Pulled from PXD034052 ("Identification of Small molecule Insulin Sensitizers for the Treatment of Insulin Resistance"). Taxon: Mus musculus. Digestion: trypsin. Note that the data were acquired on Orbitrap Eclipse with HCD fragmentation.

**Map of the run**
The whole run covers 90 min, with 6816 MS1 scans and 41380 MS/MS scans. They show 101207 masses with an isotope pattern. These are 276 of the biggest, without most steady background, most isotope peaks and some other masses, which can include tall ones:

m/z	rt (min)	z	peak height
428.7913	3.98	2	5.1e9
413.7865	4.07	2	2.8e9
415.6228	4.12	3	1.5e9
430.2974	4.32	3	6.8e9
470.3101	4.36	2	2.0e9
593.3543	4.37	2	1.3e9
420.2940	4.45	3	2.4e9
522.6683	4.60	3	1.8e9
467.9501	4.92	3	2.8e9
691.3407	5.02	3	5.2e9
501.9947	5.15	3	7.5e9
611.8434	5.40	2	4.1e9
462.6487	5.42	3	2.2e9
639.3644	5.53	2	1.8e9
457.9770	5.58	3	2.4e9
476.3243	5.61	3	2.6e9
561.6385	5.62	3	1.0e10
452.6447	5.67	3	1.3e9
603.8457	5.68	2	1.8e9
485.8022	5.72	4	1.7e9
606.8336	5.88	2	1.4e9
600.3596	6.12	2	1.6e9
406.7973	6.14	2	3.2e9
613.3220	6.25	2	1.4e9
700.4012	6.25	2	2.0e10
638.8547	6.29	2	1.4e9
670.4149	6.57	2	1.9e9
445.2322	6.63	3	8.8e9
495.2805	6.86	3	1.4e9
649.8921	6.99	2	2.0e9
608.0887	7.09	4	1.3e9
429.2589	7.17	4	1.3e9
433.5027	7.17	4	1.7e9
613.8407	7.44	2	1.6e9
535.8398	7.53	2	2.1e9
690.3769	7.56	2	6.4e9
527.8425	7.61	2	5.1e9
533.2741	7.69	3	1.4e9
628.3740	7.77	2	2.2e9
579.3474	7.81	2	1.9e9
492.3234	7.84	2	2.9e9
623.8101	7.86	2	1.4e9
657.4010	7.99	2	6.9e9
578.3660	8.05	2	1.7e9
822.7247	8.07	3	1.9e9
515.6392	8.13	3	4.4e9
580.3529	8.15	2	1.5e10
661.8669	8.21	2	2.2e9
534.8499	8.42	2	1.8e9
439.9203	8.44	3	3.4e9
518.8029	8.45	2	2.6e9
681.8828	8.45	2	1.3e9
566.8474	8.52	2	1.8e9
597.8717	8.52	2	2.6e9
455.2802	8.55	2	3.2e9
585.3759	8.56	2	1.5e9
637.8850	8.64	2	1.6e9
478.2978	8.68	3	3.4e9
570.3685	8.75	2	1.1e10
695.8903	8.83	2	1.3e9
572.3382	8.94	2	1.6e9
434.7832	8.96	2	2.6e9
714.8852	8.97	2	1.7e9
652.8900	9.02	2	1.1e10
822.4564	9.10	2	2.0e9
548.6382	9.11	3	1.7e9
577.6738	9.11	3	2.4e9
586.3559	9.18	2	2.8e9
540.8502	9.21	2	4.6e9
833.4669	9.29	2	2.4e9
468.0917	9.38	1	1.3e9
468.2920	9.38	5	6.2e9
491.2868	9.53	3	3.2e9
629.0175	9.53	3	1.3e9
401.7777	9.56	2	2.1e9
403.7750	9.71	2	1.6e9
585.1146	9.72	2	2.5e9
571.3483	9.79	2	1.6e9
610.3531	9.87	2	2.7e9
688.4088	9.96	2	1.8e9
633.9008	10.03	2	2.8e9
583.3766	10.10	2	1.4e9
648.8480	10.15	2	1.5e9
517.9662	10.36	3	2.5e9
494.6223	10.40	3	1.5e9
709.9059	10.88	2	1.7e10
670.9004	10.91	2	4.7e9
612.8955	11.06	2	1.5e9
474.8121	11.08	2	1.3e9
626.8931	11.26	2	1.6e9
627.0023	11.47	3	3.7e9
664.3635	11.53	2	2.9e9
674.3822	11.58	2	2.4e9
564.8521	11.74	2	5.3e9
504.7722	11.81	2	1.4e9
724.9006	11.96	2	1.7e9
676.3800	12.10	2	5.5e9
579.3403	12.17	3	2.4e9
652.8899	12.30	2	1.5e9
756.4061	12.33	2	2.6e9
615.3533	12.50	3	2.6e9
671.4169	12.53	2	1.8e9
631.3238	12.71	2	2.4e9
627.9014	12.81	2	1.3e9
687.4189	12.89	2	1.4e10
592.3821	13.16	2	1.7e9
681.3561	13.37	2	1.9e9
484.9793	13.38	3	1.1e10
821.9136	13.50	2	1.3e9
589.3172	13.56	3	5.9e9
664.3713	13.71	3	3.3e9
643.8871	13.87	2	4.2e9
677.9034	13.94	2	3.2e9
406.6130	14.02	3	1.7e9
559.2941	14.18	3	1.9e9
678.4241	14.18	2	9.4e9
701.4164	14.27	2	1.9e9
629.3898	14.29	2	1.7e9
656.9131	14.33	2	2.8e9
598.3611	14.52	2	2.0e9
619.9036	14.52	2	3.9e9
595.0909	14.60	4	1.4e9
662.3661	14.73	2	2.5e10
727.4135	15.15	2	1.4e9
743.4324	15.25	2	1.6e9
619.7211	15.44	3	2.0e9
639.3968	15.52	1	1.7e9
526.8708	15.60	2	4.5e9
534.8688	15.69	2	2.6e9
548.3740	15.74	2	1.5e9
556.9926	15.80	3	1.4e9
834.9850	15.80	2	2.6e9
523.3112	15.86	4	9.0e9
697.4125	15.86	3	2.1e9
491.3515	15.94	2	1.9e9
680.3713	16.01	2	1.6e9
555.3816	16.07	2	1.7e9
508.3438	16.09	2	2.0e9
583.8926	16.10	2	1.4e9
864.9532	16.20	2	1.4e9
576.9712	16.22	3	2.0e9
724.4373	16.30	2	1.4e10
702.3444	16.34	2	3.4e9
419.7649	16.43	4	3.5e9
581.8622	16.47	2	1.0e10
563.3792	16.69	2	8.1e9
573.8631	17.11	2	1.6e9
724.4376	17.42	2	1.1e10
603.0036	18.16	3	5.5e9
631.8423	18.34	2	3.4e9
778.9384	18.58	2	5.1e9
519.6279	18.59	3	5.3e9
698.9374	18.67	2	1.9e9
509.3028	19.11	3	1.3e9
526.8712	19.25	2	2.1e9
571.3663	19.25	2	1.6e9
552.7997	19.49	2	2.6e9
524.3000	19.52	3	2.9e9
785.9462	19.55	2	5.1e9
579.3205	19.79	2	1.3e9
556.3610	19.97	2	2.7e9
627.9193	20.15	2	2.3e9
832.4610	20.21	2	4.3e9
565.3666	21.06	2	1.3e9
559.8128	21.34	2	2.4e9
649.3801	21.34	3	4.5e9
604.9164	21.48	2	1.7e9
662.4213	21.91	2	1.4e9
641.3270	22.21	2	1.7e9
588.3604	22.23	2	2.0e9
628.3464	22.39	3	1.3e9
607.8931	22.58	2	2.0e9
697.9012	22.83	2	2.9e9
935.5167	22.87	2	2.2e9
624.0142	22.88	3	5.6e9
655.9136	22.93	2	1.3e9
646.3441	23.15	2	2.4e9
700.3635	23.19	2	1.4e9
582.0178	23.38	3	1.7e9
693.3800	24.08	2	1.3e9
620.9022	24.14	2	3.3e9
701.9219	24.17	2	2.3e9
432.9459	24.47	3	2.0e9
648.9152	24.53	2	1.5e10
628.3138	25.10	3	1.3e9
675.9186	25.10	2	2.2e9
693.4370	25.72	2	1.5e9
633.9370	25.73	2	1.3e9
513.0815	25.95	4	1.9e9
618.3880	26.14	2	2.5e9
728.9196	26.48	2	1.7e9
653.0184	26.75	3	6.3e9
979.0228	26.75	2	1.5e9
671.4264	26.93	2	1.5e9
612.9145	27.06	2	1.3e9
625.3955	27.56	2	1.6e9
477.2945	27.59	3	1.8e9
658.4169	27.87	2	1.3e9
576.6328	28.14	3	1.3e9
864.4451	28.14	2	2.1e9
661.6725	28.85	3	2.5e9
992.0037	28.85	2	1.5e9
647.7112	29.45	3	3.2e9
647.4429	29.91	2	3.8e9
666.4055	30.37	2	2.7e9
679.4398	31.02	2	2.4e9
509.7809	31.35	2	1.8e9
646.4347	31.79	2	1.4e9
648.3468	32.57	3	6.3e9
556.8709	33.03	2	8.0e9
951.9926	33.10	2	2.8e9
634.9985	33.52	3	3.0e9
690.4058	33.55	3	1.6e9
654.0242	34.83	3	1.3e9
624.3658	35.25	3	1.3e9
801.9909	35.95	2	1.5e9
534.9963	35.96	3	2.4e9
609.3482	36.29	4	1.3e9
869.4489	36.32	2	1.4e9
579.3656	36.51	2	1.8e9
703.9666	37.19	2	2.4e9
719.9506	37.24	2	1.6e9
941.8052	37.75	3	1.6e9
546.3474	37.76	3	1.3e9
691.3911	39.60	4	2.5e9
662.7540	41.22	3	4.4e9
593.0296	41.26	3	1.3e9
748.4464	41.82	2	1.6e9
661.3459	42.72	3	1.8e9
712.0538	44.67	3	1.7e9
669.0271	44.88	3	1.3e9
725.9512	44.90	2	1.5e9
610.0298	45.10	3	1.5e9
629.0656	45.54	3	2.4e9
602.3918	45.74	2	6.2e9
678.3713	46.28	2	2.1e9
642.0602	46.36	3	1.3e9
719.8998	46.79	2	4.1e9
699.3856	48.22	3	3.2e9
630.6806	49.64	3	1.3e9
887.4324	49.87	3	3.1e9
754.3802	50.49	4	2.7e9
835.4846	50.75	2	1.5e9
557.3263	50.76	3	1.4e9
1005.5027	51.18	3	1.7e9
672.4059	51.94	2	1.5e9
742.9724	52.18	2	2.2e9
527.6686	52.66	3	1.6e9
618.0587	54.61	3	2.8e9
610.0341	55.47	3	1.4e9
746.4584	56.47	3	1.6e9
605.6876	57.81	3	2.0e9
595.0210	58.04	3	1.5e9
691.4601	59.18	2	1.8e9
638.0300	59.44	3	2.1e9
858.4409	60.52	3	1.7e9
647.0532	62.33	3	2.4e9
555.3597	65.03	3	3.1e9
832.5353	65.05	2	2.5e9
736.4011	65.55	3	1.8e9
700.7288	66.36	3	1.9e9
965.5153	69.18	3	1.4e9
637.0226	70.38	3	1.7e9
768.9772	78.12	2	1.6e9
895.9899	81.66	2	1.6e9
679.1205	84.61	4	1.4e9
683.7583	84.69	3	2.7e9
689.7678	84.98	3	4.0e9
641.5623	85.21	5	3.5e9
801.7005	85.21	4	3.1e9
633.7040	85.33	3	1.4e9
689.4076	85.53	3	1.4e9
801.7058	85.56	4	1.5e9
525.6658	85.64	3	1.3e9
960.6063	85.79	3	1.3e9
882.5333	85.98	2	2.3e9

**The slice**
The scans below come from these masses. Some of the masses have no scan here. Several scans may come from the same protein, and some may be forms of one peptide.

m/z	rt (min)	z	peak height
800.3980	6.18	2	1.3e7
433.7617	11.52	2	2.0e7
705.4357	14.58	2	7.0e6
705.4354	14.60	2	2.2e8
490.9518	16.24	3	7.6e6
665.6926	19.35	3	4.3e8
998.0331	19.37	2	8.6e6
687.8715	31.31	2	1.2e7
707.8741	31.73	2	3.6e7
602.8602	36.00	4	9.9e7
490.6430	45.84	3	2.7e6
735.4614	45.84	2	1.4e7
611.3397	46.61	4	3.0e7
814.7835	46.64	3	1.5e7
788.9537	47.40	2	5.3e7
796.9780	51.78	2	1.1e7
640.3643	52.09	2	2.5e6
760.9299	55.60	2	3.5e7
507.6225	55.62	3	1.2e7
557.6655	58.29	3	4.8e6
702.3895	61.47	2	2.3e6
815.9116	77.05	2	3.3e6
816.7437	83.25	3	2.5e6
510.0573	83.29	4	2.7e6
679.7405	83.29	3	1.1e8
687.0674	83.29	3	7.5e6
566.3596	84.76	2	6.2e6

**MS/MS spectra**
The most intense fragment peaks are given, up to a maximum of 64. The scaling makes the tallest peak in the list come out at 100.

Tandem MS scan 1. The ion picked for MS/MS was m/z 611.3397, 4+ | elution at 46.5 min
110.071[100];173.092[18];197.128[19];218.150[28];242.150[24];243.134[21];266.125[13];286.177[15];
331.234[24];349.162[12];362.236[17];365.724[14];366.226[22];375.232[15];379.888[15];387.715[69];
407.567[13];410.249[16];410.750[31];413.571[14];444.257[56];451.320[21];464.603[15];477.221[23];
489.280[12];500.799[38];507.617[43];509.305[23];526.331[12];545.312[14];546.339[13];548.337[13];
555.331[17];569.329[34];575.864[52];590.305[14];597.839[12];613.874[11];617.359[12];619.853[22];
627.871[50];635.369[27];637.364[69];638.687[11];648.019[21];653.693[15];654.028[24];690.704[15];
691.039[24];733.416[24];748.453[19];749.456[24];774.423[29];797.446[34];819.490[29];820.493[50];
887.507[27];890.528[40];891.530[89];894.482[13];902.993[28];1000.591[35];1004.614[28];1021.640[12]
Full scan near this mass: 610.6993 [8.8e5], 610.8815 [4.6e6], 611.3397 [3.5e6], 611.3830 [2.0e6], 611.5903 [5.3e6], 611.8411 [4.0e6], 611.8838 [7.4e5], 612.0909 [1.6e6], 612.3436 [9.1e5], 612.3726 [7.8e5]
Peak identities: b(1) at 362.236, b(2) at 509.305, b(3) at 637.364, b(4) at 774.423, b(4)++ at 387.715, b(5) at 887.507, b(5)++ at 444.257, b(6) at 1000.591, b(6)++ at 500.799, b(7)++ at 569.329, b(7)+++ at 379.888, b(8)++ at 619.853, b(8)+++ at 413.571, b(10)++ at 733.416, b(10)+++ at 489.280, b(11)++ at 797.446, b(13)++ at 902.993, b(14)+++ at 648.019, b(15)+++ at 690.704, y(2)-H2O at 242.150, y(2)-NH3 at 243.134, b(13)-NH3++ at 894.482, int QH at 266.125, int PNH at 349.162, int QPNH at 477.221, int PNHQL at 590.305, imm H at 110.071, b(15)+++ M+1 at 691.039
Proposed sequence: (+304.21)-GFQHLLHTLNQPNHQLQL, 0.99

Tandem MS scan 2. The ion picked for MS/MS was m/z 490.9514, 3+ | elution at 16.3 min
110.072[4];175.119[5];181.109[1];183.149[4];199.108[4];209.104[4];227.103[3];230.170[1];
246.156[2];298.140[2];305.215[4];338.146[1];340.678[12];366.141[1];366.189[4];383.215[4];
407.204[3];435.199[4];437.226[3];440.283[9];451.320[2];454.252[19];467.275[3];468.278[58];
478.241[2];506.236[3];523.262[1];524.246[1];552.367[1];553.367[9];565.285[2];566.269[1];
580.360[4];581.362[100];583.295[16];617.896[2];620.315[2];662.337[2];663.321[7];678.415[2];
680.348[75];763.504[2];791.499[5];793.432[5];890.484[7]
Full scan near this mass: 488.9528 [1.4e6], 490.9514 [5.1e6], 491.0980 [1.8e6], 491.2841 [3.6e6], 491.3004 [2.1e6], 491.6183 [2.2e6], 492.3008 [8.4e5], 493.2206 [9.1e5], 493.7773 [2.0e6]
Peak identities: y(1) at 175.119, y(2) at 246.156, y(3) at 383.215, y(4) at 454.252, y(5) at 583.295, y(6) at 680.348, y(6)++ at 340.678, y(7) at 793.432, y(8) at 890.484, b(1) at 468.278, b(2) at 581.362, b(3) at 678.415, b(4) at 791.499, y(3)-NH3 at 366.189, y(4)-NH3 at 437.226, y(5)-H2O at 565.285, y(5)-NH3 at 566.269, y(6)-H2O at 662.337, y(6)-NH3 at 663.321, a(1) at 440.283, a(2) at 553.367, a(4) at 763.504, int AH-CO at 181.109, int PE-CO at 199.108, int AH at 209.104, int PE at 227.103, int PEA at 298.140, int EAH at 338.146, int PEAH at 435.199, int PEAHA at 506.236, imm H at 110.072, tag ion at 305.215
Proposed sequence: (+304.21)-YIPLPEAHAR, 0.99

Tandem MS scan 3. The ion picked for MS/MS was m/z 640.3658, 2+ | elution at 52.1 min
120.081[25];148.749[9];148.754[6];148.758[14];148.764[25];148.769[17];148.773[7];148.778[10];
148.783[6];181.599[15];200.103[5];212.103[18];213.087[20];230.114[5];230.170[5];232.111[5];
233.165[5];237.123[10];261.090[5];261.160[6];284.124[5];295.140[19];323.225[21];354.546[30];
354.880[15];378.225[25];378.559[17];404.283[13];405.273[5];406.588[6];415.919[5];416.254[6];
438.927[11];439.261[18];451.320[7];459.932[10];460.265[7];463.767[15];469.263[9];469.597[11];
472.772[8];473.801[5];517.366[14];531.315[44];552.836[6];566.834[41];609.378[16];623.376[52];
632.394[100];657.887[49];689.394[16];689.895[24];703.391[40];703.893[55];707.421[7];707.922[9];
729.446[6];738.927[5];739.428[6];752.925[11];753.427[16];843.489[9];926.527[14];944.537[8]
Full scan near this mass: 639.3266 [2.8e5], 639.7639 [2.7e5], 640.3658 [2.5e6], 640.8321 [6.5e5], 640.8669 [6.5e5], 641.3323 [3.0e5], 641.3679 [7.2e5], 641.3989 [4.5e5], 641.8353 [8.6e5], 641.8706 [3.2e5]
Peak identities: y(2) at 237.123, b(1) at 404.283, b(2) at 517.366, b(3) at 632.394, b(4) at 729.446, b(5) at 843.489, b(6) at 944.537, b(6)-H2O at 926.527, imm F at 120.081
Proposed sequence: (+304.21)-VLDPNTVFA, 0.99

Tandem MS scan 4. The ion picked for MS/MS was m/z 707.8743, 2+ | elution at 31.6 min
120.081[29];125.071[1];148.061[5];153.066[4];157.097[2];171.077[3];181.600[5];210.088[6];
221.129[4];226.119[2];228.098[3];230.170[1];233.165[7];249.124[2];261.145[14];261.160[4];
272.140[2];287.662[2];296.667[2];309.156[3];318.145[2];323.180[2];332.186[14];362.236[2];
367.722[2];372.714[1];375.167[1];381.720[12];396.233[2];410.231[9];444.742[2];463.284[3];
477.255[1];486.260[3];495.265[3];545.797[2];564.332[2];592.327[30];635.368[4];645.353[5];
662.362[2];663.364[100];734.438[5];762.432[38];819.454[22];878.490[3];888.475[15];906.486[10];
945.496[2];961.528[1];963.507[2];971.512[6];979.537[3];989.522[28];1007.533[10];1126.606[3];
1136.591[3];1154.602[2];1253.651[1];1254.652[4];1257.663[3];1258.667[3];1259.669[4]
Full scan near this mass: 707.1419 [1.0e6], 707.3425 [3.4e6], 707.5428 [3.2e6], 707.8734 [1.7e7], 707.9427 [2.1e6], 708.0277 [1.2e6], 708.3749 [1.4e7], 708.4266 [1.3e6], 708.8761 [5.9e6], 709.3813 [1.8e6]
Peak identities: y(1) at 148.061, y(2) at 261.145, b(1) at 362.236, b(2) at 463.284, b(3) at 592.327, b(4) at 663.364, b(5) at 762.432, b(6) at 819.454, b(7) at 906.486, b(8) at 1007.533, b(9) at 1154.602, b(4)-H2O at 645.353, b(7)-H2O at 888.475, b(8)-H2O at 989.522, b(9)-H2O at 1136.591, a(3) at 564.332, a(4) at 635.368, a(5) at 734.438, a(7) at 878.490, a(8) at 979.537, a(9) at 1126.606, int VG at 157.097, int TF-CO at 221.129, int FL-CO at 233.165, int TF at 249.124, int FL at 261.160, imm F at 120.081
Proposed sequence: (+304.21)-GTEAVGSTFLE, 0.99

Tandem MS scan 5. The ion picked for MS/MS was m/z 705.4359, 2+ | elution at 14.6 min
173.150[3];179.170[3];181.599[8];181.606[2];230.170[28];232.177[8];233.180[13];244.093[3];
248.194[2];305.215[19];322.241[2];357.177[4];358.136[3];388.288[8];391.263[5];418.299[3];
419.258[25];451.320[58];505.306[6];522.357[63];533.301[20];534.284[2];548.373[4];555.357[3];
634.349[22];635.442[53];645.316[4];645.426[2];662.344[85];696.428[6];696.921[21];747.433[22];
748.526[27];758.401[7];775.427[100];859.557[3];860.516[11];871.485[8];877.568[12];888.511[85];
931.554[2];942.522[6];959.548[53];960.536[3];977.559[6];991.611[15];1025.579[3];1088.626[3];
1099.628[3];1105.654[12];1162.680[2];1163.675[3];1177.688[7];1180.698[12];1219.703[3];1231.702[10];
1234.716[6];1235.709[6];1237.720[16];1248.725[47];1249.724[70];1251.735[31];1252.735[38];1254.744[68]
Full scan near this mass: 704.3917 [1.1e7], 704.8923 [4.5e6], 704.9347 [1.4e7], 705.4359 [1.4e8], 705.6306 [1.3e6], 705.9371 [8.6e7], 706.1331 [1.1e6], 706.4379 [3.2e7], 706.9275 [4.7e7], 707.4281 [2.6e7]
Peak identities: y(1) at 451.320, y(2) at 522.357, y(3) at 635.442, y(4) at 748.526, y(5) at 877.568, y(6) at 991.611, b(1) at 419.258, b(2) at 533.301, b(3) at 662.344, b(4) at 775.427, b(5) at 888.511, b(6) at 959.548, y(5)-H2O at 859.557, b(3)-NH3 at 645.316, b(4)-NH3 at 758.401, b(5)-NH3 at 871.485, b(6)-NH3 at 942.522, a(1) at 391.263, a(2) at 505.306, a(3) at 634.349, a(4) at 747.433, a(5) at 860.516, a(6) at 931.554, prec-H2O++ at 696.428, prec-NH3++ at 696.921, int NE at 244.093, int NEL at 357.177, tag ion at 305.215
Proposed sequence: (+304.21)-NNELLAK(+304.21), 0.99

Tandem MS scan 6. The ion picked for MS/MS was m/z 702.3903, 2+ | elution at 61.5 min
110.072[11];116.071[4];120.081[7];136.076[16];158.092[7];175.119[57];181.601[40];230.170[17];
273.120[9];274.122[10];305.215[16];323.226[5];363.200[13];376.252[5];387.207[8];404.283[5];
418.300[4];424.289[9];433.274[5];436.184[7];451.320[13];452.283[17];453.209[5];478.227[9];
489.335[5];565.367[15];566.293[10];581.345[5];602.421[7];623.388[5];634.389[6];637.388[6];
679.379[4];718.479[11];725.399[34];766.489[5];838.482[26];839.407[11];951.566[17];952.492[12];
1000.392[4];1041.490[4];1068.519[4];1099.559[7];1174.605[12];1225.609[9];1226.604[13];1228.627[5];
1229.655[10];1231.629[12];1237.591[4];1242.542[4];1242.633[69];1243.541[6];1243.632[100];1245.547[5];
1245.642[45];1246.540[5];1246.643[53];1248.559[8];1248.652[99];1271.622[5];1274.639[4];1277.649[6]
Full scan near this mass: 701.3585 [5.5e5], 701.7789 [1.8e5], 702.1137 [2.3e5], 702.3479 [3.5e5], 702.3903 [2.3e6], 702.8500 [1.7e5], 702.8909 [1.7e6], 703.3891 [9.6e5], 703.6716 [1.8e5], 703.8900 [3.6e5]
Peak identities: y(1) at 175.119, y(3) at 453.209, y(4) at 566.293, y(5) at 679.379, y(6) at 839.407, y(7) at 952.492, b(1) at 452.283, b(2) at 565.367, b(3) at 725.399, b(4) at 838.482, b(5) at 951.566, b(7) at 1229.655, y(1)-NH3 at 158.092, y(2)-NH3 at 273.120, y(3)-NH3 at 436.184, a(1) at 424.289, int LC(+57.02)I at 387.207, imm F at 120.081, imm Y at 136.076, tag ion at 305.215
Proposed sequence: (+304.21)-FLC(+57.02)ILYDR, 0.99

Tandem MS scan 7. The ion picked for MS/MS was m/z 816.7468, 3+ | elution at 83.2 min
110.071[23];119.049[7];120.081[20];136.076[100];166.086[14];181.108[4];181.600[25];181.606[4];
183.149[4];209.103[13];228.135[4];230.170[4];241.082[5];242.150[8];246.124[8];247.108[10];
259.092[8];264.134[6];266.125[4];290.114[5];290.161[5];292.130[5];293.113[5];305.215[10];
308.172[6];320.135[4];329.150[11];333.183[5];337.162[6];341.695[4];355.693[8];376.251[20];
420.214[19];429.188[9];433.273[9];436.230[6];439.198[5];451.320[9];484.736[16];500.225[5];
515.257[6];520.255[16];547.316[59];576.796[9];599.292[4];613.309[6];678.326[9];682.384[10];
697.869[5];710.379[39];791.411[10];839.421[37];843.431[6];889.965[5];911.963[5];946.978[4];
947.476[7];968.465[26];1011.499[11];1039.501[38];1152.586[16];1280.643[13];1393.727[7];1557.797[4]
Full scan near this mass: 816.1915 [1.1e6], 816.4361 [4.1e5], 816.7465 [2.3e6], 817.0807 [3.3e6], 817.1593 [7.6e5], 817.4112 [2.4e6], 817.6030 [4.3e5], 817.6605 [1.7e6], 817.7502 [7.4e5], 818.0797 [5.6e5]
Peak identities: y(1) at 166.086, y(2) at 329.150, b(1) at 376.251, b(2) at 433.273, b(3) at 547.316, b(4) at 710.379, b(5) at 839.421, b(6) at 968.465, b(7) at 1039.501, b(8) at 1152.586, b(9) at 1280.643, b(10) at 1393.727, b(14)++ at 946.978, y(3)-H2O at 439.198, a(4) at 682.384, int HA-CO at 181.108, int HA at 209.103, int VQ at 228.135, int EE-H2O at 241.082, int LQ at 242.150, int EE at 259.092, int YQ-CO at 264.134, int QH at 266.125, int YQ at 292.130, int YE at 293.113, int HAV at 308.172, int QHA at 337.162, int YQH at 429.188, int QHAV at 436.230, int YQHA at 500.225, imm H at 110.071, imm F at 120.081, imm Y at 136.076, tag ion at 305.215, b(14)++ M+1 at 947.476
Proposed sequence: (+304.21)-AGNYEEALQLYQHAVQYF, 0.99

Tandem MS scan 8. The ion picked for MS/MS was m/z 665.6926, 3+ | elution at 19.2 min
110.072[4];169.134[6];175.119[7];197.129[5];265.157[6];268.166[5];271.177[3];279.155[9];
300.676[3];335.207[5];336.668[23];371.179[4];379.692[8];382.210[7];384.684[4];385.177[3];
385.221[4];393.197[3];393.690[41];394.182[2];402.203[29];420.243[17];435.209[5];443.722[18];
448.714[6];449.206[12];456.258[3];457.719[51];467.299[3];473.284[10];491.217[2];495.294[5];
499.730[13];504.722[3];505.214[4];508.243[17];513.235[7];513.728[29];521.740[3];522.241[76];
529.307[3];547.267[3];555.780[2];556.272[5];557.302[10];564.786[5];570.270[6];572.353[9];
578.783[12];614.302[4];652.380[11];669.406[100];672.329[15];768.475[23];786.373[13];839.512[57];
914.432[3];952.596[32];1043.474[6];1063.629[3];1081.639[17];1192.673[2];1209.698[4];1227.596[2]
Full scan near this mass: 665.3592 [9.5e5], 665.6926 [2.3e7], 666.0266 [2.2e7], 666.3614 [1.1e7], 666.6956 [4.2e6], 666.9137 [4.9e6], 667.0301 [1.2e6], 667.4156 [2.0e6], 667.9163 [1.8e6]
Peak identities: y(1) at 175.119, y(4) at 473.284, y(5) at 572.353, y(6) at 669.406, y(6)++ at 335.207, y(7) at 768.475, y(8) at 839.512, y(9) at 952.596, y(10) at 1081.639, y(11) at 1209.698, b(1) at 420.243, b(2) at 557.302, b(2)++ at 279.155, b(3) at 672.329, b(3)++ at 336.668, b(4) at 786.373, b(4)++ at 393.690, b(5) at 914.432, b(5)++ at 457.719, b(6) at 1043.474, b(6)++ at 522.241, b(7)++ at 578.783, b(8) at 1227.596, b(8)++ at 614.302, y(2)-NH3 at 271.177, y(3)-NH3 at 385.221, y(4)-NH3 at 456.258, y(6)-NH3 at 652.380, y(10)-H2O at 1063.629, y(11)-NH3 at 1192.673, b(4)-H2O++ at 384.684, b(4)-NH3++ at 385.177, b(5)-H2O++ at 448.714, b(5)-NH3++ at 449.206, b(6)-H2O++ at 513.235, b(6)-NH3++ at 513.728, b(7)-NH3++ at 570.270, a(2) at 529.307, int VP-CO at 169.134, int VP at 197.129, int AVP at 268.166, int PVAN at 382.210, int PVANL at 495.294, imm H at 110.072
Proposed sequence: (+304.21)-DHDNQEIAVPVANLR, 0.99

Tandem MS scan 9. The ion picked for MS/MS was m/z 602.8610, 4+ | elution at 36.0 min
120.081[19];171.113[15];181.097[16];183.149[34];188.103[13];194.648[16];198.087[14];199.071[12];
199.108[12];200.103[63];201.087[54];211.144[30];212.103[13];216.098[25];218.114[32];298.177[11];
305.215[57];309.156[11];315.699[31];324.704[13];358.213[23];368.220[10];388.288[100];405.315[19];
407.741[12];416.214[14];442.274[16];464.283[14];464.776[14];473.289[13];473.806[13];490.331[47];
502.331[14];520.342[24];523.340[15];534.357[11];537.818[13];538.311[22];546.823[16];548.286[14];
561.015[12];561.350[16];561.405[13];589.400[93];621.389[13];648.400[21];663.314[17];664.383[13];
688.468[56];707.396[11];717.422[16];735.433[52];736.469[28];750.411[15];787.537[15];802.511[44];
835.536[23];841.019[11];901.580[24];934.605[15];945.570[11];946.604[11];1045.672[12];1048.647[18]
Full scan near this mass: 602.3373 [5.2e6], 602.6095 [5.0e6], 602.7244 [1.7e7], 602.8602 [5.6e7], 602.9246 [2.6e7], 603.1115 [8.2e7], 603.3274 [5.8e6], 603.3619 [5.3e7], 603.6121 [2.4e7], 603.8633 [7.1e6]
Peak identities: y(2) at 218.114, y(4) at 416.214, b(2) at 216.098, b(3) at 648.400, b(3)++ at 324.704, b(4) at 735.433, b(4)++ at 368.220, b(6) at 945.570, b(6)++ at 473.289, b(7)++ at 546.823, b(10)++ at 841.019, b(10)+++ at 561.015, y(2)-H2O at 200.103, y(2)-NH3 at 201.087, b(2)-H2O at 198.087, b(2)-NH3 at 199.071, b(3)-H2O++ at 315.699, b(4)-H2O at 717.422, b(5)-H2O++ at 407.741, b(6)-H2O++ at 464.283, b(6)-NH3++ at 464.776, b(7)-H2O++ at 537.818, b(7)-NH3++ at 538.311, a(2) at 188.103, int SPL at 298.177, int PLF at 358.213, int VGK(+304.21) at 589.400, int TK(+304.21)S at 621.389, int VGK(+304.21)V at 688.468, int FVGK(+304.21) at 736.469, int PLFVGK(+304.21) at 946.604, imm F at 120.081, tag ion at 305.215, b(10)+++ M+1 at 561.350
Proposed sequence: NTK(+304.21)SPLFVGK(+304.21)VVNPTQA, 0.99

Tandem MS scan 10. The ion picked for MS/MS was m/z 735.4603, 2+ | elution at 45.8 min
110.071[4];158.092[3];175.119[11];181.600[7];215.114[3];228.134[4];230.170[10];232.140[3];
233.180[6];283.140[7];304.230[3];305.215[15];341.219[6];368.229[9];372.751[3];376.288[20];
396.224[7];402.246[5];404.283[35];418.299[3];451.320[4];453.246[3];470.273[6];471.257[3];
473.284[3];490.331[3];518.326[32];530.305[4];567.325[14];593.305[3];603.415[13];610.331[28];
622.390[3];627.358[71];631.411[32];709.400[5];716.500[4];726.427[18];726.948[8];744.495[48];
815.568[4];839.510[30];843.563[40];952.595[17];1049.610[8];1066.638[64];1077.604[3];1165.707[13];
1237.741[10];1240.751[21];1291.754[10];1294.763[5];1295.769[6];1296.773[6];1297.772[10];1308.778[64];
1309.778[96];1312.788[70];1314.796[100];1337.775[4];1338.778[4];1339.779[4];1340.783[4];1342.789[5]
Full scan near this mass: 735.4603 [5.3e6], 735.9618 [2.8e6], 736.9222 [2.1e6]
Peak identities: y(1) at 175.119, y(2) at 232.140, y(4) at 402.246, y(5) at 473.284, y(6) at 530.305, y(7) at 627.358, y(8) at 726.427, y(9) at 839.510, y(10) at 952.595, y(11) at 1066.638, b(1) at 404.283, b(2) at 518.326, b(3) at 631.411, b(4) at 744.495, b(5) at 843.563, y(1)-NH3 at 158.092, y(2)-NH3 at 215.114, y(7)-NH3 at 610.331, y(8)-NH3 at 709.400, y(11)-NH3 at 1049.610, a(1) at 376.288, a(2) at 490.331, a(3) at 603.415, a(4) at 716.500, a(5) at 815.568, prec-NH3++ at 726.948, int NI at 228.134, int PGAG at 283.140, int NIL at 341.219, int PGAGL at 396.224, int PGAGLG at 453.246, tag ion at 305.215
Proposed sequence: (+304.21)-VNILVPGAGLGR, 0.99

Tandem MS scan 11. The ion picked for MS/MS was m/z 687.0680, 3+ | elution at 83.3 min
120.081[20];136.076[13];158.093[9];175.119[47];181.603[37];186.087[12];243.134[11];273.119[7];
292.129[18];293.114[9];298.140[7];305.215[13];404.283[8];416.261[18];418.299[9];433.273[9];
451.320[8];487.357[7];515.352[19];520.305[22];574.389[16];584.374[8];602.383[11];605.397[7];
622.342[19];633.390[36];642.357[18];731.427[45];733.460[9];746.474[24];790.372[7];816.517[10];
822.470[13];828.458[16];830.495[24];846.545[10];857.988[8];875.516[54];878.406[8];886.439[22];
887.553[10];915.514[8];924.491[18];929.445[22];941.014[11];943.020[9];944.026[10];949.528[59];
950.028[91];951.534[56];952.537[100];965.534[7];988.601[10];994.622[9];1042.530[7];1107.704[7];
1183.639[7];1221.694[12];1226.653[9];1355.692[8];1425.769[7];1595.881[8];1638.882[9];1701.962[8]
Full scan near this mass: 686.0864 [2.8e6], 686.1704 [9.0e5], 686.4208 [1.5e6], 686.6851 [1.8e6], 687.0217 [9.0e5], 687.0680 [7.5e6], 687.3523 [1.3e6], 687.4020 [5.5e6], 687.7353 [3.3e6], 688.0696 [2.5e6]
Peak identities: none made
Proposed sequence: none found

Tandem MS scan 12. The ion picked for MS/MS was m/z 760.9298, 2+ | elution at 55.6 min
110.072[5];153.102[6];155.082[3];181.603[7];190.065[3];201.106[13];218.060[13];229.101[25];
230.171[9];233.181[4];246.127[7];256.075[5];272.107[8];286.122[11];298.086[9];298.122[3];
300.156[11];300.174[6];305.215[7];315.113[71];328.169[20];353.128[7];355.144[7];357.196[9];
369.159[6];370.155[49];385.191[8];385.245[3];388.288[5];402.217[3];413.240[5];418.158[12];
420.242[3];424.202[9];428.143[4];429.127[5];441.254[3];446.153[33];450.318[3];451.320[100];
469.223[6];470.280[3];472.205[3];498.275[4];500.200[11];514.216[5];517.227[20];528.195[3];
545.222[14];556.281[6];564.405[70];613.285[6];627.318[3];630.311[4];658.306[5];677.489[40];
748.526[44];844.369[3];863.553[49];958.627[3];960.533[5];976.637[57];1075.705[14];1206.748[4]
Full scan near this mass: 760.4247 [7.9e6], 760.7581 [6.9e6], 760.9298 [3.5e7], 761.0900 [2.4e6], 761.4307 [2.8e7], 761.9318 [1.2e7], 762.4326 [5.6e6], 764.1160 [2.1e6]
Peak identities: y(1) at 451.320, y(2) at 564.405, y(3) at 677.489, y(4) at 748.526, y(5) at 863.553, y(6) at 976.637, y(7) at 1075.705, y(8) at 1206.748, b(2) at 218.060, b(3) at 315.113, b(4) at 446.153, b(5) at 545.222, b(6) at 658.306, b(8) at 844.369, y(6)-H2O at 958.627, b(4)-H2O at 428.143, a(2) at 190.065, a(4) at 418.158, a(5) at 517.227, a(6) at 630.311, int GP at 155.082, int PM-CO at 201.106, int PM at 229.101, int GPM at 286.122, int LDA at 300.156, int PMV at 328.169, int GPMV at 385.191, int LDAL at 413.240, int PMVL at 441.254, int PMVLD at 556.281, int PMVLDA at 627.318, tag ion at 305.215
Proposed sequence: C(+57.02)GPMVLDALIK(+304.21), 0.99

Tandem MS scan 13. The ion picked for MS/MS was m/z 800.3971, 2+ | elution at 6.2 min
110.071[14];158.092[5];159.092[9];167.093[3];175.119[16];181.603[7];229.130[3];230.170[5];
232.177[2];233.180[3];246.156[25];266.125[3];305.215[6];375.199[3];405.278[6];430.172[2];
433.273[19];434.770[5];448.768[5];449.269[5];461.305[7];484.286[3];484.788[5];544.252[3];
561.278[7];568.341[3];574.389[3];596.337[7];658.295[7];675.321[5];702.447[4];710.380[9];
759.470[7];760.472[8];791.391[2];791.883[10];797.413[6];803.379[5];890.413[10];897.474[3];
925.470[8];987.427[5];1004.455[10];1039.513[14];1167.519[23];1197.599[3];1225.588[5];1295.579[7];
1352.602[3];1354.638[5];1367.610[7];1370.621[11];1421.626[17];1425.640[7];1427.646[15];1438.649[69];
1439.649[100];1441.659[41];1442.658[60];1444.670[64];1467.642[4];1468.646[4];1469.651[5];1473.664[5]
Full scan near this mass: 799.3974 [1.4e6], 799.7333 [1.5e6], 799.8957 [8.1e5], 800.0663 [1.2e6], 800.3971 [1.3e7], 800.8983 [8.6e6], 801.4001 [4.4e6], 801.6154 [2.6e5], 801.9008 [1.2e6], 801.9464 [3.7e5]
Peak identities: y(1) at 175.119, y(2) at 246.156, y(3) at 375.199, y(4) at 561.278, y(5) at 675.321, y(6) at 803.379, y(7) at 890.413, y(8) at 1004.455, y(9) at 1167.519, b(1) at 433.273, b(2) at 596.337, b(3) at 710.380, b(4) at 797.413, b(5) at 925.470, b(6) at 1039.513, b(7) at 1225.588, b(8) at 1354.638, y(1)-NH3 at 158.092, y(2)-NH3 at 229.130, y(4)-NH3 at 544.252, y(5)-NH3 at 658.295, y(8)-NH3 at 987.427, a(1) at 405.278, a(2) at 568.341, a(5) at 897.474, a(7) at 1197.599, prec-H2O++ at 791.391, prec-NH3++ at 791.883, int NWE at 430.172, imm W at 159.092, tag ion at 305.215
Proposed sequence: (+304.21)-QYNSQNWEAR, 0.99

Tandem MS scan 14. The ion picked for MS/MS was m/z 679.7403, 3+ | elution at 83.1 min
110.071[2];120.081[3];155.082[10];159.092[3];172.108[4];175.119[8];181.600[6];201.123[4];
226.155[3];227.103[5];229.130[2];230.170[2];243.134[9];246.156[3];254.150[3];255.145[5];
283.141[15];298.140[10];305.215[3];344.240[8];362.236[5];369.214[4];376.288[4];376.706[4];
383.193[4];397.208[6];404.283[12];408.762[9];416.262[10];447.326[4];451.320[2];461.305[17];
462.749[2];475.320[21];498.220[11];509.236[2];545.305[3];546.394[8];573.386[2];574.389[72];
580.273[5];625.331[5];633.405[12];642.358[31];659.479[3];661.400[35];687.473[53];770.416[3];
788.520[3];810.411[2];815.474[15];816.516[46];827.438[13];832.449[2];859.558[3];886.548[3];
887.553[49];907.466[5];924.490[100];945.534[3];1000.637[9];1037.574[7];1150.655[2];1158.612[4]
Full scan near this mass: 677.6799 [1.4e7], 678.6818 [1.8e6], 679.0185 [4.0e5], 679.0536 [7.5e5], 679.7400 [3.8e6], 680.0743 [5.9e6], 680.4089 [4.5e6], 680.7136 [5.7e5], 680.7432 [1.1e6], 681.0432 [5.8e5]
Peak identities: y(1) at 175.119, y(2) at 246.156, y(4) at 416.262, y(5) at 545.305, y(6) at 642.358, y(7) at 770.416, y(8) at 827.438, y(9) at 924.490, y(9)++ at 462.749, y(10) at 1037.574, y(11) at 1150.655, b(1) at 404.283, b(2) at 461.305, b(3) at 574.389, b(4) at 687.473, b(5) at 816.516, b(6) at 887.553, b(7) at 1000.637, y(2)-NH3 at 229.130, y(6)-NH3 at 625.331, y(7)-H2O++ at 376.706, y(8)-NH3 at 810.411, y(9)-NH3 at 907.466, a(1) at 376.288, a(3) at 546.394, a(4) at 659.479, a(5) at 788.520, a(6) at 859.558, int PG at 155.082, int PE at 227.103, int LE at 243.134, int PGQ at 283.141, int PEA at 298.140, int PEAV at 397.208, int PGQPE at 509.236, int PGQPEA at 580.273, tag ion at 305.215
Proposed sequence: (+304.21)-VGLLEALLPGQPEAVAR, 0.99

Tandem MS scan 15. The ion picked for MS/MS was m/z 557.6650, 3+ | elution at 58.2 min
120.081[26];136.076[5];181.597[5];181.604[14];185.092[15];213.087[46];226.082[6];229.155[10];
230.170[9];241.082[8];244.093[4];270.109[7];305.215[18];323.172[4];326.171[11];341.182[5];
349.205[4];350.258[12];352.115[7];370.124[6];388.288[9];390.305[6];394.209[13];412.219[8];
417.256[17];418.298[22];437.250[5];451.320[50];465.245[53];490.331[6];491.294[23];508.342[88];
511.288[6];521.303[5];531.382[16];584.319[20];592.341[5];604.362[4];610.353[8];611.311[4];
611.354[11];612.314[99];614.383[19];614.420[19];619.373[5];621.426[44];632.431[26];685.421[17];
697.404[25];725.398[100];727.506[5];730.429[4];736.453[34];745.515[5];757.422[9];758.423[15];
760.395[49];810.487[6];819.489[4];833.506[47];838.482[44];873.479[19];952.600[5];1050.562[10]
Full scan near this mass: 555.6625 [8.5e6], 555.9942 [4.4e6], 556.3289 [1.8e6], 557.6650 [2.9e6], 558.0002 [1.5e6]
Peak identities: y(1) at 451.320, y(2) at 508.342, y(3) at 621.426, y(4) at 736.453, y(5) at 833.506, y(5)++ at 417.256, b(1) at 465.245, b(2) at 612.314, b(3) at 725.398, b(4) at 838.482, b(6) at 1050.562, y(2)-H2O at 490.331, a(1) at 437.250, a(2) at 584.319, a(3) at 697.404, a(4) at 810.487, int PD-CO at 185.092, int PD at 213.087, int LPD at 326.171, imm F at 120.081, tag ion at 305.215
Proposed sequence: (+304.21)-C(+57.02)FILPDLGK(+304.21), 0.99

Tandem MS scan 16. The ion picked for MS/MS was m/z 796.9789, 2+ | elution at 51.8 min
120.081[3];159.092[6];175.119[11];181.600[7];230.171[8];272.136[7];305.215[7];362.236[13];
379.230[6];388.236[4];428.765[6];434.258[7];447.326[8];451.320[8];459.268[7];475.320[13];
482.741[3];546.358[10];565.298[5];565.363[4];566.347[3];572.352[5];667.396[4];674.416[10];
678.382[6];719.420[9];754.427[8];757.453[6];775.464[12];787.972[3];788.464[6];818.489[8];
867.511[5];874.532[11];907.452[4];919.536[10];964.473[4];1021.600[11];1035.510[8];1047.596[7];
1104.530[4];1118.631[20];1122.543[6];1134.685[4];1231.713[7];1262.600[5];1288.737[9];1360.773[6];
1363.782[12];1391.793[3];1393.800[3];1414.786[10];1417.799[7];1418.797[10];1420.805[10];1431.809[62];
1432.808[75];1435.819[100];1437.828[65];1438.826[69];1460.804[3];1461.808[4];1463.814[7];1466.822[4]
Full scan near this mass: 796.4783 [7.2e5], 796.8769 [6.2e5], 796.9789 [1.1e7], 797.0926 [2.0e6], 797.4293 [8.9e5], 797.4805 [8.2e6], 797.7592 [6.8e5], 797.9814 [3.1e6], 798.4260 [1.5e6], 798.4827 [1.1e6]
Peak identities: y(1) at 175.119, y(4) at 459.268, y(5) at 572.352, y(6) at 719.420, y(7) at 818.489, y(8) at 919.536, y(9) at 1047.596, y(10) at 1118.631, y(11) at 1231.713, b(1) at 362.236, b(2) at 475.320, b(3) at 546.358, b(4) at 674.416, b(5) at 775.464, b(6) at 874.532, b(7) at 1021.600, b(8) at 1134.685, y(2)-NH3 at 272.136, b(5)-H2O at 757.453, a(2) at 447.326, prec-H2O++ at 787.972, prec-NH3++ at 788.464, imm F at 120.081, tag ion at 305.215
Proposed sequence: (+304.21)-GIAQTVFLGLNR, 0.99

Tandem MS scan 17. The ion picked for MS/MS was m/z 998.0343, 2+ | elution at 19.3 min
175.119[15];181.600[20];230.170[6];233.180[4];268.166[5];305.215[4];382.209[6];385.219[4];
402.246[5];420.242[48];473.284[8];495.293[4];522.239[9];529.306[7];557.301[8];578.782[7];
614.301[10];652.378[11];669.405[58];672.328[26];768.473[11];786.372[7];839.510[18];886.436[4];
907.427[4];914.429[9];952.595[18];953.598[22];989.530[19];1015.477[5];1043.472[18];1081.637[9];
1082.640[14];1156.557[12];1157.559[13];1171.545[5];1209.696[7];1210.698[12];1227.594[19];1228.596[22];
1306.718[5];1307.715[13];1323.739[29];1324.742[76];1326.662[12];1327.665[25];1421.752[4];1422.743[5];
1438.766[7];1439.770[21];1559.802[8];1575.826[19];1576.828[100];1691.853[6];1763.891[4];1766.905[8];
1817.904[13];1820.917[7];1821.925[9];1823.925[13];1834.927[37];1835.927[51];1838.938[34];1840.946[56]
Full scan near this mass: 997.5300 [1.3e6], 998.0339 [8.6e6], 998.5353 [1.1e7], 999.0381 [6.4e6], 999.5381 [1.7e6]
The same neutral mass as scan 8, at another charge and at about the same time. The peaks in common include scan 8's y(1), y(4), y(6), y(7), y(8), y(9), y(10) and y(11).
Peak identities: y(1) at 175.119, y(3) at 402.246, y(4) at 473.284, y(6) at 669.405, y(7) at 768.473, y(8) at 839.510, y(9) at 952.595, y(10) at 1081.637, y(11) at 1209.696, y(12) at 1323.739, y(13) at 1438.766, y(14) at 1575.826, b(1) at 420.242, b(2) at 557.301, b(3) at 672.328, b(4) at 786.372, b(5) at 914.429, b(6) at 1043.472, b(7) at 1156.557, b(7)++ at 578.782, b(8) at 1227.594, b(8)++ at 614.301, b(9) at 1326.662, y(3)-NH3 at 385.219, y(6)-NH3 at 652.378, y(12)-NH3 at 1306.718, y(13)-NH3 at 1421.752, a(2) at 529.306, a(5) at 886.436, a(6) at 1015.477, int AVP at 268.166, int PVAN at 382.209, int PVANL at 495.293, tag ion at 305.215, b(7) M+1 at 1157.559, b(8) M+1 at 1228.596, y(13)-NH3 M+1 at 1422.743
Proposed sequence: (+304.21)-DHDNQEIAVPVANLR, 0.99

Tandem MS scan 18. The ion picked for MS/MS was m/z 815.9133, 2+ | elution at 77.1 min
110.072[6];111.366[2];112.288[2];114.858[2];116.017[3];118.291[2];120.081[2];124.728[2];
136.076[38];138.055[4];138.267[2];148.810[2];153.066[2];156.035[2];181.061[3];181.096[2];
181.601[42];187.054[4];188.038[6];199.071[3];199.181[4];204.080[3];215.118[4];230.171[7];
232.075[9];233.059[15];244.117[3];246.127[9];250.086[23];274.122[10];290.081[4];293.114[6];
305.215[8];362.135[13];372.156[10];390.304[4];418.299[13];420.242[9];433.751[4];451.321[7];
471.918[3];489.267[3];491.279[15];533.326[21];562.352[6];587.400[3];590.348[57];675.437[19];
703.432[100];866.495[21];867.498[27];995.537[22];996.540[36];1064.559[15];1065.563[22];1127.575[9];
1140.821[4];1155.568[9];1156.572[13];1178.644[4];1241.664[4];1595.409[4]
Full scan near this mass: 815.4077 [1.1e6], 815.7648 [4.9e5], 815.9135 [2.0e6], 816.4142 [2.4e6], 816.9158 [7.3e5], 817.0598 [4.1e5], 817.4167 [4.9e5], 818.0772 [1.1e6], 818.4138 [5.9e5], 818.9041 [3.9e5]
Peak identities: y(2) at 250.086, b(1) at 418.299, b(2) at 533.326, b(3) at 590.348, b(4) at 703.432, b(5) at 866.495, b(6) at 995.537, b(7) at 1155.568, y(2)-H2O at 232.075, a(1) at 390.304, a(3) at 562.352, a(4) at 675.437, a(7) at 1127.575, int C(+57.02)I-CO at 246.127, int C(+57.02)I at 274.122, int EC(+57.02) at 290.081, int YE at 293.114, imm Y at 136.076, tag ion at 305.215, b(7) M+1 at 1156.572
Proposed sequence: (+304.21)-LDGLYEC(+57.02)ILC(+57.02)A, 0.99

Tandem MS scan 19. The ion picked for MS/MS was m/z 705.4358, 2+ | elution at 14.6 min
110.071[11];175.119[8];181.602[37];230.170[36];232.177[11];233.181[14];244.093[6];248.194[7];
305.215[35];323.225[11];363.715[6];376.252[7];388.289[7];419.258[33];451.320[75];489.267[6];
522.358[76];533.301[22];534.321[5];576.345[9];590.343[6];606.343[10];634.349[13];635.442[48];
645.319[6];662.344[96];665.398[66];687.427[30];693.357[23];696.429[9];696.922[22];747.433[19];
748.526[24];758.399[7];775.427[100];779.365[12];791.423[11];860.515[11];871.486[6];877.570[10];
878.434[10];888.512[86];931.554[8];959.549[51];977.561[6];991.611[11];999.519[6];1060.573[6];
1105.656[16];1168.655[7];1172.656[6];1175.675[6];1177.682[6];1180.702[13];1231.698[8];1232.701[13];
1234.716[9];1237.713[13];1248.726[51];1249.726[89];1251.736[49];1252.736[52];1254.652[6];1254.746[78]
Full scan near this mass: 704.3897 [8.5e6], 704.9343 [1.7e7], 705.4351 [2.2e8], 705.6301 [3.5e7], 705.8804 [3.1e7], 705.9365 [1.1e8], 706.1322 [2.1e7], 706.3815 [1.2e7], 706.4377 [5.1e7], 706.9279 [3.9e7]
Same precursor as scan 5 and at about the same time. Shared peaks include that scan's b(5), b(6), y(1), y(2), y(3), y(4), y(5) and y(6).
Peak identities: y(1) at 451.320, y(2) at 522.358, y(3) at 635.442, y(4) at 748.526, y(5) at 877.570, y(6) at 991.611, b(1) at 419.258, b(2) at 533.301, b(3) at 662.344, b(4) at 775.427, b(5) at 888.512, b(6) at 959.549, b(3)-NH3 at 645.319, b(4)-NH3 at 758.399, b(5)-NH3 at 871.486, a(3) at 634.349, a(4) at 747.433, a(5) at 860.515, a(6) at 931.554, prec-H2O++ at 696.429, prec-NH3++ at 696.922, int NE at 244.093, tag ion at 305.215
Proposed sequence: (+304.21)-NNELLAK(+304.21), 0.99

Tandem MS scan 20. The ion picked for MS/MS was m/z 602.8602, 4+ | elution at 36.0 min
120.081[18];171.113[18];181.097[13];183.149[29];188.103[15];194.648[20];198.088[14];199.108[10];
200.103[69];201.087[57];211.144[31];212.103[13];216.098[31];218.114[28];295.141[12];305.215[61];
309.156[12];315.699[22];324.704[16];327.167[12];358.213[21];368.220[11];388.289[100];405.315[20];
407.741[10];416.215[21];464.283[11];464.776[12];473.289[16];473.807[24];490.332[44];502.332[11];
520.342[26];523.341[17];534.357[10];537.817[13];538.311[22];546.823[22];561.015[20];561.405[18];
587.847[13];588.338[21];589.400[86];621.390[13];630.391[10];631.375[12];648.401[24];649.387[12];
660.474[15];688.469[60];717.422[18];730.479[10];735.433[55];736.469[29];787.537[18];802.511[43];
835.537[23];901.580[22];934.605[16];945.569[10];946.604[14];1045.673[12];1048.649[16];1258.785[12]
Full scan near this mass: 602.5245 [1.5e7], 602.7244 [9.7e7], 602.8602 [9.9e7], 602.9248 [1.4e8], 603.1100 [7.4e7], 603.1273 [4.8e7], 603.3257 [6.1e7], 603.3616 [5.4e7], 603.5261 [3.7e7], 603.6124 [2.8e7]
The same precursor as scan 9 and at about the same time. Recurring here: that scan's b(4), b(4)++, b(6), b(6)++, b(7)++, b(10)+++, y(2) and y(4).
Peak identities: y(2) at 218.114, y(4) at 416.215, b(2) at 216.098, b(3) at 648.401, b(3)++ at 324.704, b(4) at 735.433, b(4)++ at 368.220, b(6) at 945.569, b(6)++ at 473.289, b(7)++ at 546.823, b(10)+++ at 561.015, y(2)-H2O at 200.103, y(2)-NH3 at 201.087, b(2)-H2O at 198.088, b(3)-H2O at 630.391, b(3)-NH3 at 631.375, b(3)-H2O++ at 315.699, b(4)-H2O at 717.422, b(5)-H2O++ at 407.741, b(6)-H2O++ at 464.283, b(6)-NH3++ at 464.776, b(7)-H2O++ at 537.817, b(7)-NH3++ at 538.311, b(8)-NH3++ at 587.847, a(2) at 188.103, int PTQ-H2O at 309.156, int PTQ at 327.167, int PLF at 358.213, int VGK(+304.21) at 589.400, int TK(+304.21)S at 621.390, int VGK(+304.21)V at 688.469, int K(+304.21)SPL at 730.479, int FVGK(+304.21) at 736.469, int PLFVGK(+304.21) at 946.604, imm F at 120.081, tag ion at 305.215
Proposed sequence: NTK(+304.21)SPLFVGK(+304.21)VVNPTQA, 0.99

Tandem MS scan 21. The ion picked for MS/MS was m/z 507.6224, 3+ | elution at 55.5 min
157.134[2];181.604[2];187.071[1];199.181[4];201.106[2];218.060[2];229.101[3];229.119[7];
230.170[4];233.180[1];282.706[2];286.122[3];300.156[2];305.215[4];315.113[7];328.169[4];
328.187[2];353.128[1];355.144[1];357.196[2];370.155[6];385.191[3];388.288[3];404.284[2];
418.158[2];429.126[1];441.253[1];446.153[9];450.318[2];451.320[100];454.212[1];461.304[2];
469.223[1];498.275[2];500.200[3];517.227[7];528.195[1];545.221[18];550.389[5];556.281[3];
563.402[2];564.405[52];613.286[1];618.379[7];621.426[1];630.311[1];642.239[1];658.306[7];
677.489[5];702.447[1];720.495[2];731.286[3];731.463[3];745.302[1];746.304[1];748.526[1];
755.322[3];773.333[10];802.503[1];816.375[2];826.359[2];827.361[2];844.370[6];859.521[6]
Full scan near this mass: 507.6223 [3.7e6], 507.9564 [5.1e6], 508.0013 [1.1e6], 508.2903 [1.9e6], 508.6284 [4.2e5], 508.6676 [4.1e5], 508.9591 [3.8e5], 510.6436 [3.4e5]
The same neutral mass as scan 12, in a different charge state and at about the same time. Shared peaks include scan 12's b(4), b(5), b(6), b(8), y(1), y(2), y(3) and y(4).
Peak identities: y(1) at 451.320, y(2) at 564.405, y(2)++ at 282.706, y(3) at 677.489, y(4) at 748.526, b(2) at 218.060, b(3) at 315.113, b(4) at 446.153, b(5) at 545.221, b(6) at 658.306, b(7) at 773.333, b(8) at 844.370, b(7)-H2O at 755.322, b(8)-H2O at 826.359, a(4) at 418.158, a(5) at 517.227, a(6) at 630.311, a(8) at 816.375, int DA at 187.071, int PM-CO at 201.106, int PM at 229.101, int LD at 229.119, int GPM at 286.122, int LDA at 300.156, int PMV at 328.169, int VLD at 328.187, int GPMV at 385.191, int PMVL at 441.253, int PMVLD at 556.281, tag ion at 305.215, b(8)-H2O M+1 at 827.361
Proposed sequence: C(+57.02)GPMVLDALIK(+304.21), 0.99

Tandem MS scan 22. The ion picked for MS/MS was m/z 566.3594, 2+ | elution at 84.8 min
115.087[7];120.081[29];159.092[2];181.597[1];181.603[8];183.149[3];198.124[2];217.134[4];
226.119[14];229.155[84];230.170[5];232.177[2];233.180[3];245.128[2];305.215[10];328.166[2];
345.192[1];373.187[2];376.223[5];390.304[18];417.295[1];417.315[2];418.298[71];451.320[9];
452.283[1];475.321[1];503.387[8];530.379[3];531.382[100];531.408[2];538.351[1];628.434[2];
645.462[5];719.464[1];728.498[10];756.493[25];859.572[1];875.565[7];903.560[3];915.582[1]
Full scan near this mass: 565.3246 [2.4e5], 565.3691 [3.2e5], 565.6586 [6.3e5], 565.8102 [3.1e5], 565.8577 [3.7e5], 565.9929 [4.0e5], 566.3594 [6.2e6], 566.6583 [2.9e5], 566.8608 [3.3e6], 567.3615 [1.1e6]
Peak identities: y(2) at 229.155, y(3) at 376.223, b(1) at 418.298, b(2) at 531.382, b(3) at 628.434, b(4) at 756.493, b(5) at 903.560, a(1) at 390.304, a(2) at 503.387, a(4) at 728.498, a(5) at 875.565, int PQ-CO at 198.124, int FP-CO at 217.134, int PQ at 226.119, int FP at 245.128, int PQF at 373.187, imm F at 120.081, tag ion at 305.215
Proposed sequence: (+304.21)-LLPQFPL, 0.90

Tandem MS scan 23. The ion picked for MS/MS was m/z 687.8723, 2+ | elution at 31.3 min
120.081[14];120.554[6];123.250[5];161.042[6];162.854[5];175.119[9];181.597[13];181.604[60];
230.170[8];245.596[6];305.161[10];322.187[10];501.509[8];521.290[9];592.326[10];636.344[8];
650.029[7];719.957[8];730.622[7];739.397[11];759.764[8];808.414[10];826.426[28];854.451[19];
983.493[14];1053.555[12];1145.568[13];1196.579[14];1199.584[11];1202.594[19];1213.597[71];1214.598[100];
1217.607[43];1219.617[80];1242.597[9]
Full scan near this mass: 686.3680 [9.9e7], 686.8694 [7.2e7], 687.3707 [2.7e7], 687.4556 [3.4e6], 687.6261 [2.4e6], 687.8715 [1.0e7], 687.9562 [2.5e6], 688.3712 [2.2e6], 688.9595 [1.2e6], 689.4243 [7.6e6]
Peak identities: y(1) at 175.119, y(2) at 322.187, y(5) at 636.344, y(7) at 854.451, y(8) at 983.493, b(2) at 521.290, b(3) at 592.326, b(4) at 739.397, b(5) at 826.426, b(7) at 1053.555, y(2)-NH3 at 305.161, b(5)-H2O at 808.414, imm F at 120.081
Proposed sequence: (+304.21)-SEAFSINFR, 0.99

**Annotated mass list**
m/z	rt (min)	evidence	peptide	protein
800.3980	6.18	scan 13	(+304.21)-QYNSQNWEAR	Gss
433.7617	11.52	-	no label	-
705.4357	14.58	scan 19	(+304.21)-NNELLAK(+304.21)	SERPINA1 of Bos taurus, a contaminant
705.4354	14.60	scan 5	(+304.21)-NNELLAK(+304.21)	SERPINA1 of Bos taurus, a contaminant
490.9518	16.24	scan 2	(+304.21)-YIPLPEAHAR	Vps4b
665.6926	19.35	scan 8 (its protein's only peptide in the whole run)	(+304.21)-DHDNQEIAVPVANLR	Npm3 (rests on one peptide)
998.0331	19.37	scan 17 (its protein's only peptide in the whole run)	(+304.21)-DHDNQEIAVPVANLR	Npm3 (rests on one peptide)
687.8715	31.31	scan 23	(+304.21)-SEAFSINFR	SERPINA1 of Bos taurus, a contaminant
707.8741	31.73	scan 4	(+304.21)-GTEAVGSTFLE	SERPINA1 of Bos taurus, a contaminant
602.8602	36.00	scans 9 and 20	NTK(+304.21)SPLFVGK(+304.21)VVNPTQA	SERPINA1 of Bos taurus, a contaminant
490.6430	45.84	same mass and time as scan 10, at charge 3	(+304.21)-VNILVPGAGLGR	Carnmt1
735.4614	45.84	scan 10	(+304.21)-VNILVPGAGLGR	Carnmt1
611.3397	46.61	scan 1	(+304.21)-GFQHLLHTLNQPNHQLQL	SERPINA1 of Bos taurus, a contaminant
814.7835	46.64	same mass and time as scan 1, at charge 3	(+304.21)-GFQHLLHTLNQPNHQLQL	SERPINA1 of Bos taurus, a contaminant
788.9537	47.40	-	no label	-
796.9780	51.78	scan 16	(+304.21)-GIAQTVFLGLNR	Gss
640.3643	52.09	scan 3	(+304.21)-VLDPNTVFA	SERPINA1 of Bos taurus, a contaminant
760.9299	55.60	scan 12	C(+57.02)GPMVLDALIK(+304.21)	Sdhb
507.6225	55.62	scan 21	C(+57.02)GPMVLDALIK(+304.21)	Sdhb
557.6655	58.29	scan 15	(+304.21)-C(+57.02)FILPDLGK(+304.21)	SERPINA1 of Bos taurus, a contaminant
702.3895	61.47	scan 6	(+304.21)-FLC(+57.02)ILYDR	SERPINA1 of Bos taurus, a contaminant
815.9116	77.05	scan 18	(+304.21)-LDGLYEC(+57.02)ILC(+57.02)A	Sdhb
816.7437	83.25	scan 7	(+304.21)-AGNYEEALQLYQHAVQYF	Vps4b
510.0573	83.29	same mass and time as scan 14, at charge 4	(+304.21)-VGLLEALLPGQPEAVAR	Gss
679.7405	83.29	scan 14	(+304.21)-VGLLEALLPGQPEAVAR	Gss
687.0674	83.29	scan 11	no label	-
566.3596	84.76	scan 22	(+304.21)-LLPQFPL	Carnmt1

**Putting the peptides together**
- Scans 1, 3, 4, 5, 6, 9, 15, 19, 20 and 23: 8 peptides of Alpha-1-antiproteinase (SERPINA1, P34955, Bos taurus), a common contaminant. These scans cover residues 117-134, 162-170, 197-205, 273-281, 290-296, 366-376 and 392-416 of its 416 residues.
- Scans 2 and 7: 2 peptides of Vacuolar protein sorting-associated protein 4B (Vps4b, P46467). These scans cover residues 24-41 and 297-306 of its 444 residues.
- Scans 10 and 22: 2 peptides of Carnosine N-methyltransferase (Carnmt1, Q80UY1). These scans cover residues 92-98 and 193-204 of its 400 residues.
- Scans 12, 18 and 21: 2 peptides of Succinate dehydrogenase [ubiquinone] iron-sulfur subunit, mitochondrial (Sdhb, Q9CQA3). These scans cover residues 70-80 and 182-192 of its 282 residues.
- Scans 13, 14 and 16: 3 peptides of Glutathione synthetase (Gss, P51855). These scans cover residues 114-125, 274-283 and 314-330 of its 474 residues.